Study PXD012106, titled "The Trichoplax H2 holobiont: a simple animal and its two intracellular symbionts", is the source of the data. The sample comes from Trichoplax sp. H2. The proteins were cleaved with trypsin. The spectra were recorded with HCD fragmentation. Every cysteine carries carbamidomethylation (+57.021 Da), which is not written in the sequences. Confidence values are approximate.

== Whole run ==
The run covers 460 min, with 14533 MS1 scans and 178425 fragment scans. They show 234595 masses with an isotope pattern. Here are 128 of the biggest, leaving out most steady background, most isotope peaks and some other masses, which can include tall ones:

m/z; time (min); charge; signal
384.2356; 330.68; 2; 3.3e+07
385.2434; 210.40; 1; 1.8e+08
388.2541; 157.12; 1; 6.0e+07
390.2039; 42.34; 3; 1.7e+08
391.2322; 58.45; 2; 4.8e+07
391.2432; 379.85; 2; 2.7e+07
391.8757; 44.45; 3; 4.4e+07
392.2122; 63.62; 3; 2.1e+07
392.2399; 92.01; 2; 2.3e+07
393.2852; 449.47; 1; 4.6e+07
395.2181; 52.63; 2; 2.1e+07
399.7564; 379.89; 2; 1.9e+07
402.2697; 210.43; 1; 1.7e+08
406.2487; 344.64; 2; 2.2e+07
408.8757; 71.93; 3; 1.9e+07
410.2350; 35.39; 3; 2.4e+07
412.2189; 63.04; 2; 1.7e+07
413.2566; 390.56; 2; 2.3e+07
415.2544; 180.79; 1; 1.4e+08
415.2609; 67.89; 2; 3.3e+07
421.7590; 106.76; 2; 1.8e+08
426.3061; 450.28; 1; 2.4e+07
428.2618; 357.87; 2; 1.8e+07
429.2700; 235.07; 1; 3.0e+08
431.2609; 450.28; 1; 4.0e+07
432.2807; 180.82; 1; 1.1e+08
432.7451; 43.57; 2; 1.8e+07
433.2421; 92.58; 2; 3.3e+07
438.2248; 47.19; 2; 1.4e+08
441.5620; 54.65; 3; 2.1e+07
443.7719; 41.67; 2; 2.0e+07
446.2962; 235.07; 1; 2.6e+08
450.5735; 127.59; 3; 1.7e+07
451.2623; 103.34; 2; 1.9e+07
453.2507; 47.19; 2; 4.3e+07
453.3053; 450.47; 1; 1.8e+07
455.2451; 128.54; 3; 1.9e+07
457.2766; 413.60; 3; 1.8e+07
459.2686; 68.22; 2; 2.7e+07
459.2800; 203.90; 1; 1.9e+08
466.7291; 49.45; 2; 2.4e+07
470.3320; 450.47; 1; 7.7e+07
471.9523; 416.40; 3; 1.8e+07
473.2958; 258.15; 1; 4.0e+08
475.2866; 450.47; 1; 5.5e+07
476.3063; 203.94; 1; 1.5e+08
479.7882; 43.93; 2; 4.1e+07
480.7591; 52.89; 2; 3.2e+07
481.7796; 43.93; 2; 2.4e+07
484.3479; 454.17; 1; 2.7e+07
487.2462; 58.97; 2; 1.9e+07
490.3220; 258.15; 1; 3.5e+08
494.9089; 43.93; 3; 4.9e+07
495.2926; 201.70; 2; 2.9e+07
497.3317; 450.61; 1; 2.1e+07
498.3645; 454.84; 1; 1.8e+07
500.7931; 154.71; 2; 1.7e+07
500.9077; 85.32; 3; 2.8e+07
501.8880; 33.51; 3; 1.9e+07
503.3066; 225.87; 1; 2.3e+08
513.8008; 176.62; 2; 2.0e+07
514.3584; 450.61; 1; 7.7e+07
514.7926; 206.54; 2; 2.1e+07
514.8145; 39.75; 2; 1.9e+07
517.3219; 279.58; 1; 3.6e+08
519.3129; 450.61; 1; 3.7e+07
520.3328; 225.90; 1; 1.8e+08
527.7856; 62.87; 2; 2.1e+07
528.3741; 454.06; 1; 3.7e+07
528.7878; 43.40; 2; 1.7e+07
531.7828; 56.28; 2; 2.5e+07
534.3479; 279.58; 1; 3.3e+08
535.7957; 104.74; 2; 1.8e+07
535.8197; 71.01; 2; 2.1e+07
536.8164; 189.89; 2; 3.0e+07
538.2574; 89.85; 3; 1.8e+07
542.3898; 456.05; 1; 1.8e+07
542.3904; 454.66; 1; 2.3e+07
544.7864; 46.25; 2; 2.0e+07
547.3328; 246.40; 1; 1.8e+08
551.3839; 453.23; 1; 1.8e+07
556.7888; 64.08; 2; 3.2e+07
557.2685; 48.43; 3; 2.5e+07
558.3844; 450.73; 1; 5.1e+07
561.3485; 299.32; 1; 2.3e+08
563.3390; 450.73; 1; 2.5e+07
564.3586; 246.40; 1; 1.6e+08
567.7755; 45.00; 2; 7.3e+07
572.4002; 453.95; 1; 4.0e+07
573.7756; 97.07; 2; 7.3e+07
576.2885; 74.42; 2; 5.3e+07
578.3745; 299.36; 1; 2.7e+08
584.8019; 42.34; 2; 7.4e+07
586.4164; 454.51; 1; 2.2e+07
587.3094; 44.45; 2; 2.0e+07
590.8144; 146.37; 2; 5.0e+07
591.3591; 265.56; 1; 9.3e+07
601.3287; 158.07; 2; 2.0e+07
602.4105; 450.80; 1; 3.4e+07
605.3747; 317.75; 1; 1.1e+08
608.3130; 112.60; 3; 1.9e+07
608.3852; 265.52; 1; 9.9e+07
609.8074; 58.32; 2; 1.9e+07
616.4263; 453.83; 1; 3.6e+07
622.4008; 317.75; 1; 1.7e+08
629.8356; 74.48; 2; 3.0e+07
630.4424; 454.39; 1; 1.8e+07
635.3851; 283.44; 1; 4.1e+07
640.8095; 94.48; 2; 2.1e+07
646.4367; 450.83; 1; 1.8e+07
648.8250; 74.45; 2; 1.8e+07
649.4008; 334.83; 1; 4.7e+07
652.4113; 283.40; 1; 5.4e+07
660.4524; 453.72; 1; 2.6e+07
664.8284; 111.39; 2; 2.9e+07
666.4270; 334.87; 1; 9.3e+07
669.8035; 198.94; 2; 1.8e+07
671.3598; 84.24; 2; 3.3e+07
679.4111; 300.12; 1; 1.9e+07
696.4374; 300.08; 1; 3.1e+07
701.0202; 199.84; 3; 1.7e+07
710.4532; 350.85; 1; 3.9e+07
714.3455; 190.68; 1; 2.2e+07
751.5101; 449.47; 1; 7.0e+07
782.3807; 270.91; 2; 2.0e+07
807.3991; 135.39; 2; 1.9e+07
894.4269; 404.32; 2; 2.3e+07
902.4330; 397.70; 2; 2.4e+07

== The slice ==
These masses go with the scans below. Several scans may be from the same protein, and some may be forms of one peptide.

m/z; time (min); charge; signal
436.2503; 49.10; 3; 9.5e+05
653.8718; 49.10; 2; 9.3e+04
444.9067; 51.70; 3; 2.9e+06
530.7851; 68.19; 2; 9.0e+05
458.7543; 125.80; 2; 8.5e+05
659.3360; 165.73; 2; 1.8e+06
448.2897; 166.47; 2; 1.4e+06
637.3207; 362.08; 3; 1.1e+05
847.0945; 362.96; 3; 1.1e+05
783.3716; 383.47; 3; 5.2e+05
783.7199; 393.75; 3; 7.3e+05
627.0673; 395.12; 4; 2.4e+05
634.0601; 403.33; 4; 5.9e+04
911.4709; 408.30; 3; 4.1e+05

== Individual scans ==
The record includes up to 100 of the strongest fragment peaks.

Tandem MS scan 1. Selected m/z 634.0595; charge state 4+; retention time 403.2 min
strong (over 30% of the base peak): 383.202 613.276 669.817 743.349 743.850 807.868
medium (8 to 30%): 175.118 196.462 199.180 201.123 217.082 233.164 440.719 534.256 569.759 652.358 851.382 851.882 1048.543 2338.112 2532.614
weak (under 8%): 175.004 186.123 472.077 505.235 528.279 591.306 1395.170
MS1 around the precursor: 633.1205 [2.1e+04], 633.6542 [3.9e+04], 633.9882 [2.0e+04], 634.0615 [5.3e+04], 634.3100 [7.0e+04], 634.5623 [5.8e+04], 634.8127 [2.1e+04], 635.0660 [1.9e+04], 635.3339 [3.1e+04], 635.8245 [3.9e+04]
Interpreted peaks: [(175.12, "y1+ +R"), (383.20, "y6++"), (440.72, "y7++ +D"), (505.24, "y8++ +E"), (569.76, "y9++ +E"), (613.28, "y10++ +S"), (669.82, "y11++ +I"), (743.35, "y12++ +F"), (807.87, "y13++ +E"), (851.38, "y14++ +S"), (186.12, "b2+ +GK"), (591.31, "b5+ +IYE"), (1048.54, "b9+"), (201.12, "internal LS"), (217.08, "internal SE"), (534.26, "internal IYEQ"), (743.85, "y12++ isotope"), (851.88, "y14++ isotope")]
Putative peptide: GKIYEQLSEFISEEDREAFSR (very high)
Source protein: Uncharacterized protein (TRIADDRAFT_25019, B3RXU7, Trichoplax adhaerens)

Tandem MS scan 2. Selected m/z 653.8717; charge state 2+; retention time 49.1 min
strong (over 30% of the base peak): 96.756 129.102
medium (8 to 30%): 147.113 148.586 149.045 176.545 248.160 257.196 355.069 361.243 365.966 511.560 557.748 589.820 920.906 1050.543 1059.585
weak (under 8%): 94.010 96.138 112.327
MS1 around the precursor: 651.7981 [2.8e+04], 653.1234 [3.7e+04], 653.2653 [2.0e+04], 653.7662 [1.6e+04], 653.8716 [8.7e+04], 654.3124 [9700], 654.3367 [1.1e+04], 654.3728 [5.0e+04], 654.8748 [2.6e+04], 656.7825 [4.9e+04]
Interpreted peaks: [(147.11, "y1+ +K"), (248.16, "y2+ +T"), (361.24, "y3+ +L"), (1050.54, "y9+"), (589.82, "y10++ +K"), (257.20, "b2+ +KK"), (1059.59, "b9+"), (129.10, "y1-H2O+")]
Putative peptide: KKYDNPTVLTK (very high)
Source protein: Uncharacterized protein (TRIADDRAFT_25019, B3RXU7, Trichoplax adhaerens)

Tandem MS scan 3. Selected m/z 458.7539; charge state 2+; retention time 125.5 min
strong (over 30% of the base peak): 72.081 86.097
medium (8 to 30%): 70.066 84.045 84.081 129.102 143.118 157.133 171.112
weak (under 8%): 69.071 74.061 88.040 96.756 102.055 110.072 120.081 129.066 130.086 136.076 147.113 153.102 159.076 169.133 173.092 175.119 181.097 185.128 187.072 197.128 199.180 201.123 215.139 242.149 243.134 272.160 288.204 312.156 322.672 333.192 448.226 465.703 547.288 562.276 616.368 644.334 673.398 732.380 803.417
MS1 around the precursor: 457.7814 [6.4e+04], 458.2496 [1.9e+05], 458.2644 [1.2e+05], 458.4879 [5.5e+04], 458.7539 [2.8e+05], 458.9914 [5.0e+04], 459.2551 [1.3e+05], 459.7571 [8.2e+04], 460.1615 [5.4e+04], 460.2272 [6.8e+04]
Interpreted peaks: [(175.12, "y1+ +R"), (288.20, "y2+ +L"), (562.28, "y4+ +NC"), (732.38, "y6+ +GL"), (803.42, "y7+ +A"), (185.13, "b2+ +IA"), (242.15, "b3+ +G"), (157.13, "a2+"), (129.07, "internal AG"), (143.12, "internal GL-CO"), (171.11, "internal GL"), (86.10, "Imm-L/I")]
Putative peptide: IAGLNCLR (very high)
Source protein: Uncharacterized protein (TRIADDRAFT_25019, B3RXU7, Trichoplax adhaerens)

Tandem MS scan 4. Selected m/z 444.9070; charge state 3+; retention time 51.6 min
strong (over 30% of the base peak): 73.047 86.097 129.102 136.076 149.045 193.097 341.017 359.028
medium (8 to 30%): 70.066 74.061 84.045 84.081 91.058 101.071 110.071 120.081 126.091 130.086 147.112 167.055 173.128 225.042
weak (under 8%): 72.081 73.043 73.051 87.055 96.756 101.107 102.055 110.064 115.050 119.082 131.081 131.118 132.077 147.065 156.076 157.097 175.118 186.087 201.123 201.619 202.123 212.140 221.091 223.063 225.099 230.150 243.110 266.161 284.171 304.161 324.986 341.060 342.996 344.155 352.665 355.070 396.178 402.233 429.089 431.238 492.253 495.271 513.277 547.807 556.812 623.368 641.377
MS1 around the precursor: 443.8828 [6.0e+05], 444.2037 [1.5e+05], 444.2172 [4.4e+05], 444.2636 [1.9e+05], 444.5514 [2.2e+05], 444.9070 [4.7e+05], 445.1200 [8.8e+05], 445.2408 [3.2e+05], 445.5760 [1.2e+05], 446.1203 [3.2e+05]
Interpreted peaks: [(147.11, "y1+ +K"), (74.06, "y1++"), (284.17, "y2+ +H"), (431.24, "y3+ +F"), (641.38, "y5+ +PI"), (556.81, "y10++"), (221.09, "b2+ +GY"), (129.10, "y1-H2O+"), (130.09, "y1-NH3+"), (266.16, "y2-H2O+"), (547.81, "y10-H2O++"), (193.10, "a2+"), (243.11, "internal GGQ"), (344.16, "internal GGQT"), (495.27, "internal PIFH"), (70.07, "Imm-P"), (84.05, "Imm-Q-NH3"), (84.08, "Imm-K-NH3"), (86.10, "Imm-L/I"), (101.07, "Imm-Q"), (101.11, "Imm-K"), (110.07, "Imm-H"), (120.08, "Imm-F"), (136.08, "Imm-Y")]
Putative peptide: GYGGQTKPIFHK (low)
Source protein: Ribosomal protein L44 (TRIADDRAFT_35694, B3RSR2, Trichoplax adhaerens), if the peptide is right

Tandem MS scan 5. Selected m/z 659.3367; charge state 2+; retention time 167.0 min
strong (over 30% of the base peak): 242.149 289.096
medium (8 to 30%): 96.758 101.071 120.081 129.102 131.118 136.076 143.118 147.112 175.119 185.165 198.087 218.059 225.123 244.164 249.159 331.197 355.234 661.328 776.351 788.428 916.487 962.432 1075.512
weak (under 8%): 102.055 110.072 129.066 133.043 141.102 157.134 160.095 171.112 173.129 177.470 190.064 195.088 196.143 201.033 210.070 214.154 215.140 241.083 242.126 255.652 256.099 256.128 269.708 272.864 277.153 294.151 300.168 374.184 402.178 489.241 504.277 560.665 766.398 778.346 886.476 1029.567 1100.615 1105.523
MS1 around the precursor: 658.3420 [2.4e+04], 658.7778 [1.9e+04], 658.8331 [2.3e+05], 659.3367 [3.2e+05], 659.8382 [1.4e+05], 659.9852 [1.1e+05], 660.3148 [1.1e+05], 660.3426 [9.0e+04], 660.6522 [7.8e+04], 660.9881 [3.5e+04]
Interpreted peaks: [(147.11, "y1+ +K"), (244.16, "y2+ +P"), (331.20, "y3+ +S"), (788.43, "y7+"), (916.49, "y8+ +Q"), (1029.57, "y9+ +L"), (1100.62, "y10+ +A"), (218.06, "b2+ +GC"), (289.10, "b3+ +A"), (402.18, "b4+ +L"), (129.10, "y1-H2O+"), (190.06, "a2+"), (374.18, "a4+"), (101.07, "Imm-Q"), (133.04, "Imm-C(cam)")]
Putative peptide: GCALQCAILSPK (very high)
Source protein: Uncharacterized protein (TRIADDRAFT_25019, B3RXU7, Trichoplax adhaerens)
Probably mixed in: LQIWDTAGQER (2+), giving y1+ 175.12, b2+ 242.15, b3+ 355.23, y4+ 489.24, y6+ 661.33, y7+ 776.35, y8+ 962.43, y9+ 1075.51

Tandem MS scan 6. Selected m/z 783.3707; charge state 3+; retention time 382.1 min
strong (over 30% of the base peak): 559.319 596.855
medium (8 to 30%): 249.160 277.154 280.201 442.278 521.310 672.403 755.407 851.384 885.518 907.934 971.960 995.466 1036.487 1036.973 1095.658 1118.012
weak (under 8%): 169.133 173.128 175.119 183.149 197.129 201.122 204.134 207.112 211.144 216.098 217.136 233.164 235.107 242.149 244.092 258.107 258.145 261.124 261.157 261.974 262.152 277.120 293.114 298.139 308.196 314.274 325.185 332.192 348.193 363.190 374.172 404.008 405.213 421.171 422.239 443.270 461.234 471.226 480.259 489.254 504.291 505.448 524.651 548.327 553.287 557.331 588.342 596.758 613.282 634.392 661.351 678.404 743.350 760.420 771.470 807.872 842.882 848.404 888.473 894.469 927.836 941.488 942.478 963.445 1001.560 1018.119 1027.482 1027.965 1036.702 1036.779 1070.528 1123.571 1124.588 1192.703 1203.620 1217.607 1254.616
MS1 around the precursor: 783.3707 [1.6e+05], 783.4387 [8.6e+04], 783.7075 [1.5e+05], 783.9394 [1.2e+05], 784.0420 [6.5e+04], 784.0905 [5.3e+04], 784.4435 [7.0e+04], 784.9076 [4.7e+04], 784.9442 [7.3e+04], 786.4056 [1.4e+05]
Against scan 1, this peptide measures about 185.12 Da lighter. Recurring here: that scan's y1+, y10++, y12++, y13++ and y14++.
Interpreted peaks: [(175.12, "y1+ +R"), (262.15, "y2+ +S"), (480.26, "y4+ +AF"), (613.28, "y10++"), (743.35, "y12++ +FI"), (807.87, "y13++ +E"), (851.38, "y14++ +S"), (907.93, "y15++ +L"), (971.96, "y16++ +Q"), (1036.49, "y17++ +E"), (1118.01, "y18++ +Y"), (277.15, "b2+ +IY"), (1123.57, "b9+"), (842.88, "y14-NH3++"), (963.45, "y16-NH3++"), (1027.48, "y17-H2O++"), (1027.97, "y17-NH3++"), (249.16, "a2+"), (348.19, "internal FIS"), (421.17, "internal YEQ")]
Putative peptide: IYEQLSEFISEEDREAFSR (very high)
Source protein: Uncharacterized protein (TRIADDRAFT_25019, B3RXU7, Trichoplax adhaerens)

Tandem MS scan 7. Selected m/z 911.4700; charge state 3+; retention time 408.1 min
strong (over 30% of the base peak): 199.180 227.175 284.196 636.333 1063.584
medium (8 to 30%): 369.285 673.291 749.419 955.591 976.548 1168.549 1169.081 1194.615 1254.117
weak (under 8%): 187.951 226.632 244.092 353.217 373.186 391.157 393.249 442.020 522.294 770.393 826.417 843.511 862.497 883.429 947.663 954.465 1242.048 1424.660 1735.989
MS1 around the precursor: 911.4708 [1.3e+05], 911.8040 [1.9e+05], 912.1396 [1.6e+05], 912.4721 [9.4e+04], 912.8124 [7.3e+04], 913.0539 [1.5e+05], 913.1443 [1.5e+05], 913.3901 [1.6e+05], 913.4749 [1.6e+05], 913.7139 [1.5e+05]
Interpreted peaks: [(393.25, "y3+ +FVK"), (522.29, "y4+ +E"), (636.33, "y5+ +N"), (749.42, "y6+ +I"), (862.50, "y7+ +L"), (976.55, "y8+ +N"), (1063.58, "y9+ +S"), (1194.62, "y10+ +M"), (1168.55, "y20++"), (227.18, "b2+ +LL"), (284.20, "b3+ +G"), (826.42, "b15-H2O++"), (199.18, "a2+"), (244.09, "internal NE")]
Putative peptide: LLGLSYDHPLAQTEMSNLINEFVK (high)
Source protein: Uncharacterized protein (TRIADDRAFT_25019, B3RXU7, Trichoplax adhaerens)

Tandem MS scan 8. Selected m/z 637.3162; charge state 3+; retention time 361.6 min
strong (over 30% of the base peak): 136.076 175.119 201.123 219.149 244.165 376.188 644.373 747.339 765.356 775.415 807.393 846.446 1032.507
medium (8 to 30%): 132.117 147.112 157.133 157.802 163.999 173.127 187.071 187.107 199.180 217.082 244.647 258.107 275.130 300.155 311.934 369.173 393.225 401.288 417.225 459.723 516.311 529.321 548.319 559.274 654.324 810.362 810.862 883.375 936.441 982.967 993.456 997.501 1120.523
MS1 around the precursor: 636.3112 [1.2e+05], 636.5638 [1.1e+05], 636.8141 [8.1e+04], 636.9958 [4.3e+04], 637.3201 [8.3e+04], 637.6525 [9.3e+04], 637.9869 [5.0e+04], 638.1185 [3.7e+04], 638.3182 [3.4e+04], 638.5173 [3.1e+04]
Interpreted peaks: [(175.12, "y1+ +R"), (401.29, "y3+ +LL"), (516.31, "y4+ +D"), (644.37, "y5+ +Q"), (775.42, "y6+ +M"), (846.45, "y7+ +A"), (1032.51, "y9+ +DA"), (765.36, "b6+"), (993.46, "b8+ +ID"), (747.34, "b6-H2O+"), (559.27, "b10-H2O++"), (187.07, "internal DA"), (217.08, "internal ES"), (258.11, "internal DAA"), (300.16, "internal IDA"), (136.08, "Imm-Y")]
Putative peptide: YRESQTIDAAMQDLLR (high)
Source protein: Uncharacterized protein (TRIADDRAFT_25019, B3RXU7, Trichoplax adhaerens)

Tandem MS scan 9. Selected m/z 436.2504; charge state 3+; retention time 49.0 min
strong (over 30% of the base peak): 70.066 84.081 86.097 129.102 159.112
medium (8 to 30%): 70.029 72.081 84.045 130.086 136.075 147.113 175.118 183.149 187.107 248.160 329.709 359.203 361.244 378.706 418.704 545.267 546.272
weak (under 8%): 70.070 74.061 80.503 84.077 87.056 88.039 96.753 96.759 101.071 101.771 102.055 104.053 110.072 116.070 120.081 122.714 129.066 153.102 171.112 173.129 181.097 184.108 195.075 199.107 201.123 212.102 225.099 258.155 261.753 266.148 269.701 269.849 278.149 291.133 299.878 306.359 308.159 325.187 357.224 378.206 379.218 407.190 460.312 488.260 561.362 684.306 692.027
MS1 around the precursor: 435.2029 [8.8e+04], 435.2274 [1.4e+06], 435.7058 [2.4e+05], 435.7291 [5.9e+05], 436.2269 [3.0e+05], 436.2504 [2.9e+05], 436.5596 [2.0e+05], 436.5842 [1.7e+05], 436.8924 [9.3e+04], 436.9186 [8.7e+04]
The same neutral mass as scan 2, at another charge and at about the same time. Recurring here: scan 2's y1+, y2+ and y3+.
Interpreted peaks: [(147.11, "y1+ +K"), (74.06, "y1++"), (248.16, "y2+ +T"), (361.24, "y3+ +L"), (460.31, "y4+ +V"), (561.36, "y5+ +T"), (329.71, "y6++ +P"), (129.10, "b2++ +KK"), (130.09, "y1-NH3+"), (116.07, "y2-NH3++"), (171.11, "internal PT-CO"), (173.13, "internal TV-CO"), (181.10, "internal PT-H2O"), (184.11, "internal NP-CO"), (199.11, "internal PT"), (201.12, "internal TV"), (212.10, "internal NP"), (407.19, "internal KYD"), (70.07, "Imm-P"), (72.08, "Imm-V"), (84.08, "Imm-K-NH3"), (86.10, "Imm-L/I"), (87.06, "Imm-N"), (88.04, "Imm-D"), (136.08, "Imm-Y")]
Putative peptide: KKYDNPTVLTK (very high)
Source protein: Uncharacterized protein (TRIADDRAFT_25019, B3RXU7, Trichoplax adhaerens)

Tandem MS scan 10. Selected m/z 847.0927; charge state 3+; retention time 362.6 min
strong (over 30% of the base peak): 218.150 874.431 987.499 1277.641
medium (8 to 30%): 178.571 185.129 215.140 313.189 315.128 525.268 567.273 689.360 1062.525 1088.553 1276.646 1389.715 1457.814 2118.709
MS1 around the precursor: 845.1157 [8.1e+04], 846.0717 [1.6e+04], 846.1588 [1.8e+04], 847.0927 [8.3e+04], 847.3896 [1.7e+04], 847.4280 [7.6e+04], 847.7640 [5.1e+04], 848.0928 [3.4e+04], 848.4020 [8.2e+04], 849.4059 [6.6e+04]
Interpreted peaks: [(218.15, "y2+ +AK"), (874.43, "y8+"), (987.50, "y9+ +L"), (1088.55, "y10+ +T"), (1276.65, "y12+ +ST"), (1389.72, "y13+ +I"), (313.19, "b3+ +QAL"), (689.36, "b6+ +QTF"), (525.27, "b5-NH3+"), (185.13, "internal AL"), (215.14, "internal TL"), (315.13, "internal GQE"), (1277.64, "y12+ isotope")]
Putative peptide: QALQTFFGQEISTTLNQDEAVAK (high)
Source protein: Uncharacterized protein (TRIADDRAFT_25019, B3RXU7, Trichoplax adhaerens)

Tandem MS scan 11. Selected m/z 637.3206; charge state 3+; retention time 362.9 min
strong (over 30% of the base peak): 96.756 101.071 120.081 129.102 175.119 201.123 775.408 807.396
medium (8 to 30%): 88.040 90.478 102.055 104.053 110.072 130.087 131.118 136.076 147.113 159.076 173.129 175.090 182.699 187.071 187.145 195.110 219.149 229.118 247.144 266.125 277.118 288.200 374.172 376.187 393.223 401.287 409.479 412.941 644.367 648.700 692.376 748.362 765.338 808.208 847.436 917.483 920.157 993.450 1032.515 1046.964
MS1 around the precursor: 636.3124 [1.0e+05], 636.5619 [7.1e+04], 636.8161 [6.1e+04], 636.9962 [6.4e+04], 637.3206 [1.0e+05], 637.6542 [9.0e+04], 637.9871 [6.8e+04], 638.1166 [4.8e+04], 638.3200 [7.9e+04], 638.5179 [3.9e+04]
Same precursor as scan 8. Shared peaks include scan 8's b6+, b8+, y1+, y3+, y5+, y6+ and y9+.
Interpreted peaks: [(175.12, "y1+ +R"), (288.20, "y2+ +L"), (401.29, "y3+ +L"), (644.37, "y5+ +QD"), (775.41, "y6+ +M"), (917.48, "y8+ +AA"), (1032.52, "y9+ +D"), (765.34, "b6+"), (993.45, "b8+ +ID"), (374.17, "b6-H2O++"), (101.07, "Imm-Q"), (102.06, "Imm-E"), (104.05, "Imm-M"), (136.08, "Imm-Y")]
Putative peptide: YRESQTIDAAMQDLLR (very high)
Source protein: Uncharacterized protein (TRIADDRAFT_25019, B3RXU7, Trichoplax adhaerens)

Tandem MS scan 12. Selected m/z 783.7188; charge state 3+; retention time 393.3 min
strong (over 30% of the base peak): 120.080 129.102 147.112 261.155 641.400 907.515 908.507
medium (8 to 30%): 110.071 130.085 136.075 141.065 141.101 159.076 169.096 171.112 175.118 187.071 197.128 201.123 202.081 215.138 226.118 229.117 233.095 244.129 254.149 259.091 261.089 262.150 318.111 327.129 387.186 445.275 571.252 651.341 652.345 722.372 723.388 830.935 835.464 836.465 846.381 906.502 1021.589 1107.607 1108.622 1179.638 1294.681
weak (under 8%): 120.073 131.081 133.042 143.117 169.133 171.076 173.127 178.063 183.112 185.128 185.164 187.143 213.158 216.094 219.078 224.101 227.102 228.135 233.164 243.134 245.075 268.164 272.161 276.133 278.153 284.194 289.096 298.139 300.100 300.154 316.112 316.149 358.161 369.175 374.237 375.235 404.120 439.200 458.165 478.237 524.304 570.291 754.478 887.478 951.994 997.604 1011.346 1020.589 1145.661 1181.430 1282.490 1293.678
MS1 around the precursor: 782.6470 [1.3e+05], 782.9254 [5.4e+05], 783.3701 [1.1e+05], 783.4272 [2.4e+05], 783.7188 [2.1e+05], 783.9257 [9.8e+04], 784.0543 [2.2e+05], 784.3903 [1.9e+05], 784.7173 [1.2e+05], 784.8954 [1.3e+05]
Interpreted peaks: [(147.11, "y1+ +K"), (261.16, "y2+ +N"), (131.08, "y2++"), (374.24, "y3+ +L"), (445.28, "y4+ +A"), (641.40, "y6+ +PV"), (754.48, "y7+ +I"), (997.60, "y9+ +DK"), (830.94, "y14++"), (887.48, "y15++ +L"), (951.99, "y16++ +E"), (187.07, "b2+ +AD"), (318.11, "b3+ +M"), (129.10, "y1-H2O+"), (130.09, "y1-NH3+"), (244.13, "y2-NH3+"), (300.10, "b3-H2O+"), (159.08, "a2+"), (268.16, "internal PVA"), (284.19, "internal VAL"), (404.12, "internal CQD"), (120.08, "Imm-F"), (133.04, "Imm-C(cam)")]
Putative peptide: ADMEELCQDLFDKIPVALNK (very high)
Source protein: Uncharacterized protein (TRIADDRAFT_25019, B3RXU7, Trichoplax adhaerens)

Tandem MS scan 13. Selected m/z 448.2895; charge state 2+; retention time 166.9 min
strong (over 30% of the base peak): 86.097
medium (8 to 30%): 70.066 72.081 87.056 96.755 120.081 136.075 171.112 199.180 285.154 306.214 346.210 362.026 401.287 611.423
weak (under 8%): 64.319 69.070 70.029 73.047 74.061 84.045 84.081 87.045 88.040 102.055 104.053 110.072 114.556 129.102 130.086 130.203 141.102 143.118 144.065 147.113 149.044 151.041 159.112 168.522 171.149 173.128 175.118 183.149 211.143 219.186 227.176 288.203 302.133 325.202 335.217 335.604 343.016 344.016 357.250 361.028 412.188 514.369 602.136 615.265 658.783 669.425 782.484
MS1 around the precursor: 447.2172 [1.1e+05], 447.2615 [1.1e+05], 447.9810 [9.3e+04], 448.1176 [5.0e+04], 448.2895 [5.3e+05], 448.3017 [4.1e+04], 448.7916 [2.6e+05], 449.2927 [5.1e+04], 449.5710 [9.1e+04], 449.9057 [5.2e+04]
Interpreted peaks: [(175.12, "y1+ +R"), (288.20, "y2+ +L"), (401.29, "y3+ +L"), (514.37, "y4+ +I"), (611.42, "y5+ +P"), (306.21, "y5++"), (782.48, "y7+ +GN"), (171.11, "b2+ +LG"), (285.15, "b3+ +N"), (143.12, "a2+"), (183.15, "internal PI-CO"), (199.18, "internal IL-CO"), (211.14, "internal PI"), (227.18, "internal IL"), (70.07, "Imm-P"), (86.10, "Imm-L/I"), (87.06, "Imm-N")]
Putative peptide: LGNPILLR (very high)
Source protein: Uncharacterized protein (TRIADDRAFT_25019, B3RXU7, Trichoplax adhaerens)

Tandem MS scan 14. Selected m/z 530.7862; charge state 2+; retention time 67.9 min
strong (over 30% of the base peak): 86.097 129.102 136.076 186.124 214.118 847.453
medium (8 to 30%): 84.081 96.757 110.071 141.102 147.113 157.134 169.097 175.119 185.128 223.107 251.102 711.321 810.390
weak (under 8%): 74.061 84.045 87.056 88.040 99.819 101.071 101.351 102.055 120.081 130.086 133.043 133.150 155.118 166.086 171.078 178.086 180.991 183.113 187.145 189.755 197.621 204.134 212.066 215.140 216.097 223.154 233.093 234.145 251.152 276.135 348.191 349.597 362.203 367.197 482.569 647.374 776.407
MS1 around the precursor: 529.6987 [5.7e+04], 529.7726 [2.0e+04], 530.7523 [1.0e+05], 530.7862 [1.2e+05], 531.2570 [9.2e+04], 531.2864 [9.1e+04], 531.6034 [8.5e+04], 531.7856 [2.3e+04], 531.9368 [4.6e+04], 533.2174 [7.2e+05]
Interpreted peaks: [(147.11, "y1+ +K"), (234.15, "y2+ +S"), (362.20, "y3+ +Q"), (647.37, "y6+ +TAL"), (776.41, "y7+ +E"), (847.45, "y8+ +A"), (214.12, "b2+ +NV"), (129.10, "y1-H2O+"), (130.09, "y1-NH3+"), (810.39, "b8-NH3+"), (87.06, "a1+"), (186.12, "a2+"), (157.13, "internal AL-CO"), (185.13, "internal AL"), (216.10, "internal QS"), (74.06, "Imm-T"), (84.05, "Imm-E-H2O"), (84.08, "Imm-K-NH3"), (86.10, "Imm-L/I"), (101.07, "Imm-Q"), (102.06, "Imm-E")]
Putative peptide: NVAETALQSK (very high)
Source protein: Uncharacterized protein (TRIADDRAFT_25019, B3RXU7, Trichoplax adhaerens)

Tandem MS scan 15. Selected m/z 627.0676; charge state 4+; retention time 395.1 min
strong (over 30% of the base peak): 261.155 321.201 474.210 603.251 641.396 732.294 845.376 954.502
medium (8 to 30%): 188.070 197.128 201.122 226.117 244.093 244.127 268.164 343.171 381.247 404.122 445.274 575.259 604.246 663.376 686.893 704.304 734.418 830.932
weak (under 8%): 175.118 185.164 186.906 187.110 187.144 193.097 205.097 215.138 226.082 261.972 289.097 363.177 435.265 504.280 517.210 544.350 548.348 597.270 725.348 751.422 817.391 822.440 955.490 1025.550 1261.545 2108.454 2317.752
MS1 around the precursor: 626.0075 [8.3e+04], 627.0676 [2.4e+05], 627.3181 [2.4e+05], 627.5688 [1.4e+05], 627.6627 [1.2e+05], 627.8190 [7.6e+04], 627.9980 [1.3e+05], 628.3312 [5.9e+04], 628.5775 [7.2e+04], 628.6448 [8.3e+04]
Relative to scan 12, this peptide measures about 156.11 Da heavier. Recurring here: scan 12's y2+, y4+, y6+ and y14++. Shifted by that mass: that scan's b2+ to 343.17 (b3+ here), b3+ to 474.21 (b4+ here).
Interpreted peaks: [(261.16, "y2+ +NK"), (445.27, "y4+ +AL"), (641.40, "y6+ +PV"), (321.20, "y6++"), (686.89, "y12++"), (830.93, "y14++ +CQ"), (343.17, "b3+ +RAD"), (474.21, "b4+ +M"), (603.25, "b5+ +E"), (732.29, "b6+ +E"), (845.38, "b7+ +L"), (244.13, "y2-NH3+"), (575.26, "a5+"), (704.30, "a6+"), (197.13, "internal PV"), (244.09, "internal QD"), (268.16, "internal PVA"), (289.10, "internal CQ"), (381.25, "internal IPVA"), (404.12, "internal CQD"), (504.28, "internal LFDK")]
Putative peptide: RADMEELCQDLFDKIPVALNK (very high)
Source protein: Uncharacterized protein (TRIADDRAFT_25019, B3RXU7, Trichoplax adhaerens)

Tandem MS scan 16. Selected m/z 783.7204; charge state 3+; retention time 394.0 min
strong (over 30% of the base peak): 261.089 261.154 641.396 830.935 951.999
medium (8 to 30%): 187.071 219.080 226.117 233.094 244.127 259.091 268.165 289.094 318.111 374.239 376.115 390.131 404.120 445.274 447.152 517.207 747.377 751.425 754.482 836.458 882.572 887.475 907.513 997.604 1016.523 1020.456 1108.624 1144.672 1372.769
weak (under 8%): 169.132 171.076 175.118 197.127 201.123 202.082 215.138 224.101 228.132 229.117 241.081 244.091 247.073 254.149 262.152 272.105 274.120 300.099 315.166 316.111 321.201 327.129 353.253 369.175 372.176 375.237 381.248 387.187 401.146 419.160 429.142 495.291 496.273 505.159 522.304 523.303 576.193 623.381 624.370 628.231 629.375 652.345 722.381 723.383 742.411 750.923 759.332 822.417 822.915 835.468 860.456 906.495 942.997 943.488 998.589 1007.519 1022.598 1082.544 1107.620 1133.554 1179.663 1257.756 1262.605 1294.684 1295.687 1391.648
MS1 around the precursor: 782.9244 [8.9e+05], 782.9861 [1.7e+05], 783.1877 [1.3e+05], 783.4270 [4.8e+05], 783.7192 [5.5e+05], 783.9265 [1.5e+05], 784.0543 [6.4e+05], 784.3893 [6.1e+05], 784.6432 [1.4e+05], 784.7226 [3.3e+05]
Same precursor as scan 12. Recurring here: scan 12's y3+, y4+, y6+, y7+, y9+, y14++, y15++ and y16++.
Interpreted peaks: [(261.15, "y2+ +NK"), (374.24, "y3+ +L"), (445.27, "y4+ +A"), (641.40, "y6+ +PV"), (321.20, "y6++"), (754.48, "y7+ +I"), (882.57, "y8+ +K"), (997.60, "y9+ +D"), (1144.67, "y10+ +F"), (1257.76, "y11+ +L"), (629.38, "y11++"), (1372.77, "y12+ +D"), (750.92, "y13++ +Q"), (830.94, "y14++ +C"), (887.48, "y15++ +L"), (952.00, "y16++ +E"), (1016.52, "y17++ +E"), (187.07, "b2+ +AD"), (318.11, "b3+ +M"), (447.15, "b4+ +E"), (576.19, "b5+ +E"), (244.13, "y2-NH3+"), (624.37, "y6-NH3+"), (742.41, "y13-NH3++"), (822.42, "y14-NH3++"), (943.00, "y16-H2O++"), (943.49, "y16-NH3++"), (1007.52, "y17-H2O++"), (300.10, "b3-H2O+"), (429.14, "b4-H2O+"), (419.16, "a4+"), (169.13, "internal PV-CO"), (197.13, "internal PV"), (201.12, "internal DL-CO"), (219.08, "internal DM-CO"), (228.13, "internal LN"), (229.12, "internal DL"), (233.09, "internal ME-CO"), (241.08, "internal EE-H2O"), (244.09, "internal QD"), (247.07, "internal DM"), (259.09, "internal EE"), (261.09, "internal ME"), (268.17, "internal PVA"), (274.12, "internal LC"), (289.09, "internal CQ"), (372.18, "internal EEL"), (376.12, "internal DME"), (381.25, "internal IPVA"), (390.13, "internal MEE"), (404.12, "internal CQD"), (495.29, "internal PVALN"), (505.16, "internal DMEE"), (517.21, "internal LCQD"), (751.43, "y13++ isotope"), (822.92, "y14-NH3++ isotope")]
Putative peptide: ADMEELCQDLFDKIPVALNK (very high)
Source protein: Uncharacterized protein (TRIADDRAFT_25019, B3RXU7, Trichoplax adhaerens)

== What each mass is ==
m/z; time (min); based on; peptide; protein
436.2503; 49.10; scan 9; KKYDNPTVLTK; Uncharacterized protein (B3RXU7)
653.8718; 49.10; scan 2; KKYDNPTVLTK; Uncharacterized protein (B3RXU7)
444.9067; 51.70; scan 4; GYGGQTKPIFHK (uncertain); Ribosomal protein L44 (B3RSR2), if the peptide is right
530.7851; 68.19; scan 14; NVAETALQSK; Uncharacterized protein (B3RXU7)
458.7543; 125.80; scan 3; IAGLNCLR; Uncharacterized protein (B3RXU7)
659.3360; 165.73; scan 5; GCALQCAILSPK; Uncharacterized protein (B3RXU7)
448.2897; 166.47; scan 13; LGNPILLR; Uncharacterized protein (B3RXU7)
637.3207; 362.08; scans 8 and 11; YRESQTIDAAMQDLLR; Uncharacterized protein (B3RXU7)
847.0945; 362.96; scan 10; QALQTFFGQEISTTLNQDEAVAK; Uncharacterized protein (B3RXU7)
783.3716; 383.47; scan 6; IYEQLSEFISEEDREAFSR; Uncharacterized protein (B3RXU7)
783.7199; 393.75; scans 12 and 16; ADMEELCQDLFDKIPVALNK; Uncharacterized protein (B3RXU7)
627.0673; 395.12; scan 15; RADMEELCQDLFDKIPVALNK; Uncharacterized protein (B3RXU7)
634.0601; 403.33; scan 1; GKIYEQLSEFISEEDREAFSR; Uncharacterized protein (B3RXU7)
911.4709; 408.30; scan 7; LLGLSYDHPLAQTEMSNLINEFVK; Uncharacterized protein (B3RXU7)

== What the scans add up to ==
- Scans 1, 2, 3, 5, 6, 7, 8, 9, 10, 11, 12, 13, 14, 15 and 16: 12 peptides of Uncharacterized protein (TRIADDRAFT_25019, B3RXU7, Trichoplax adhaerens). These scans cover residues 70-93, 127-136, 162-169, 304-324, 353-387, 604-624, 655-678 and 730-740 of its 816 residues.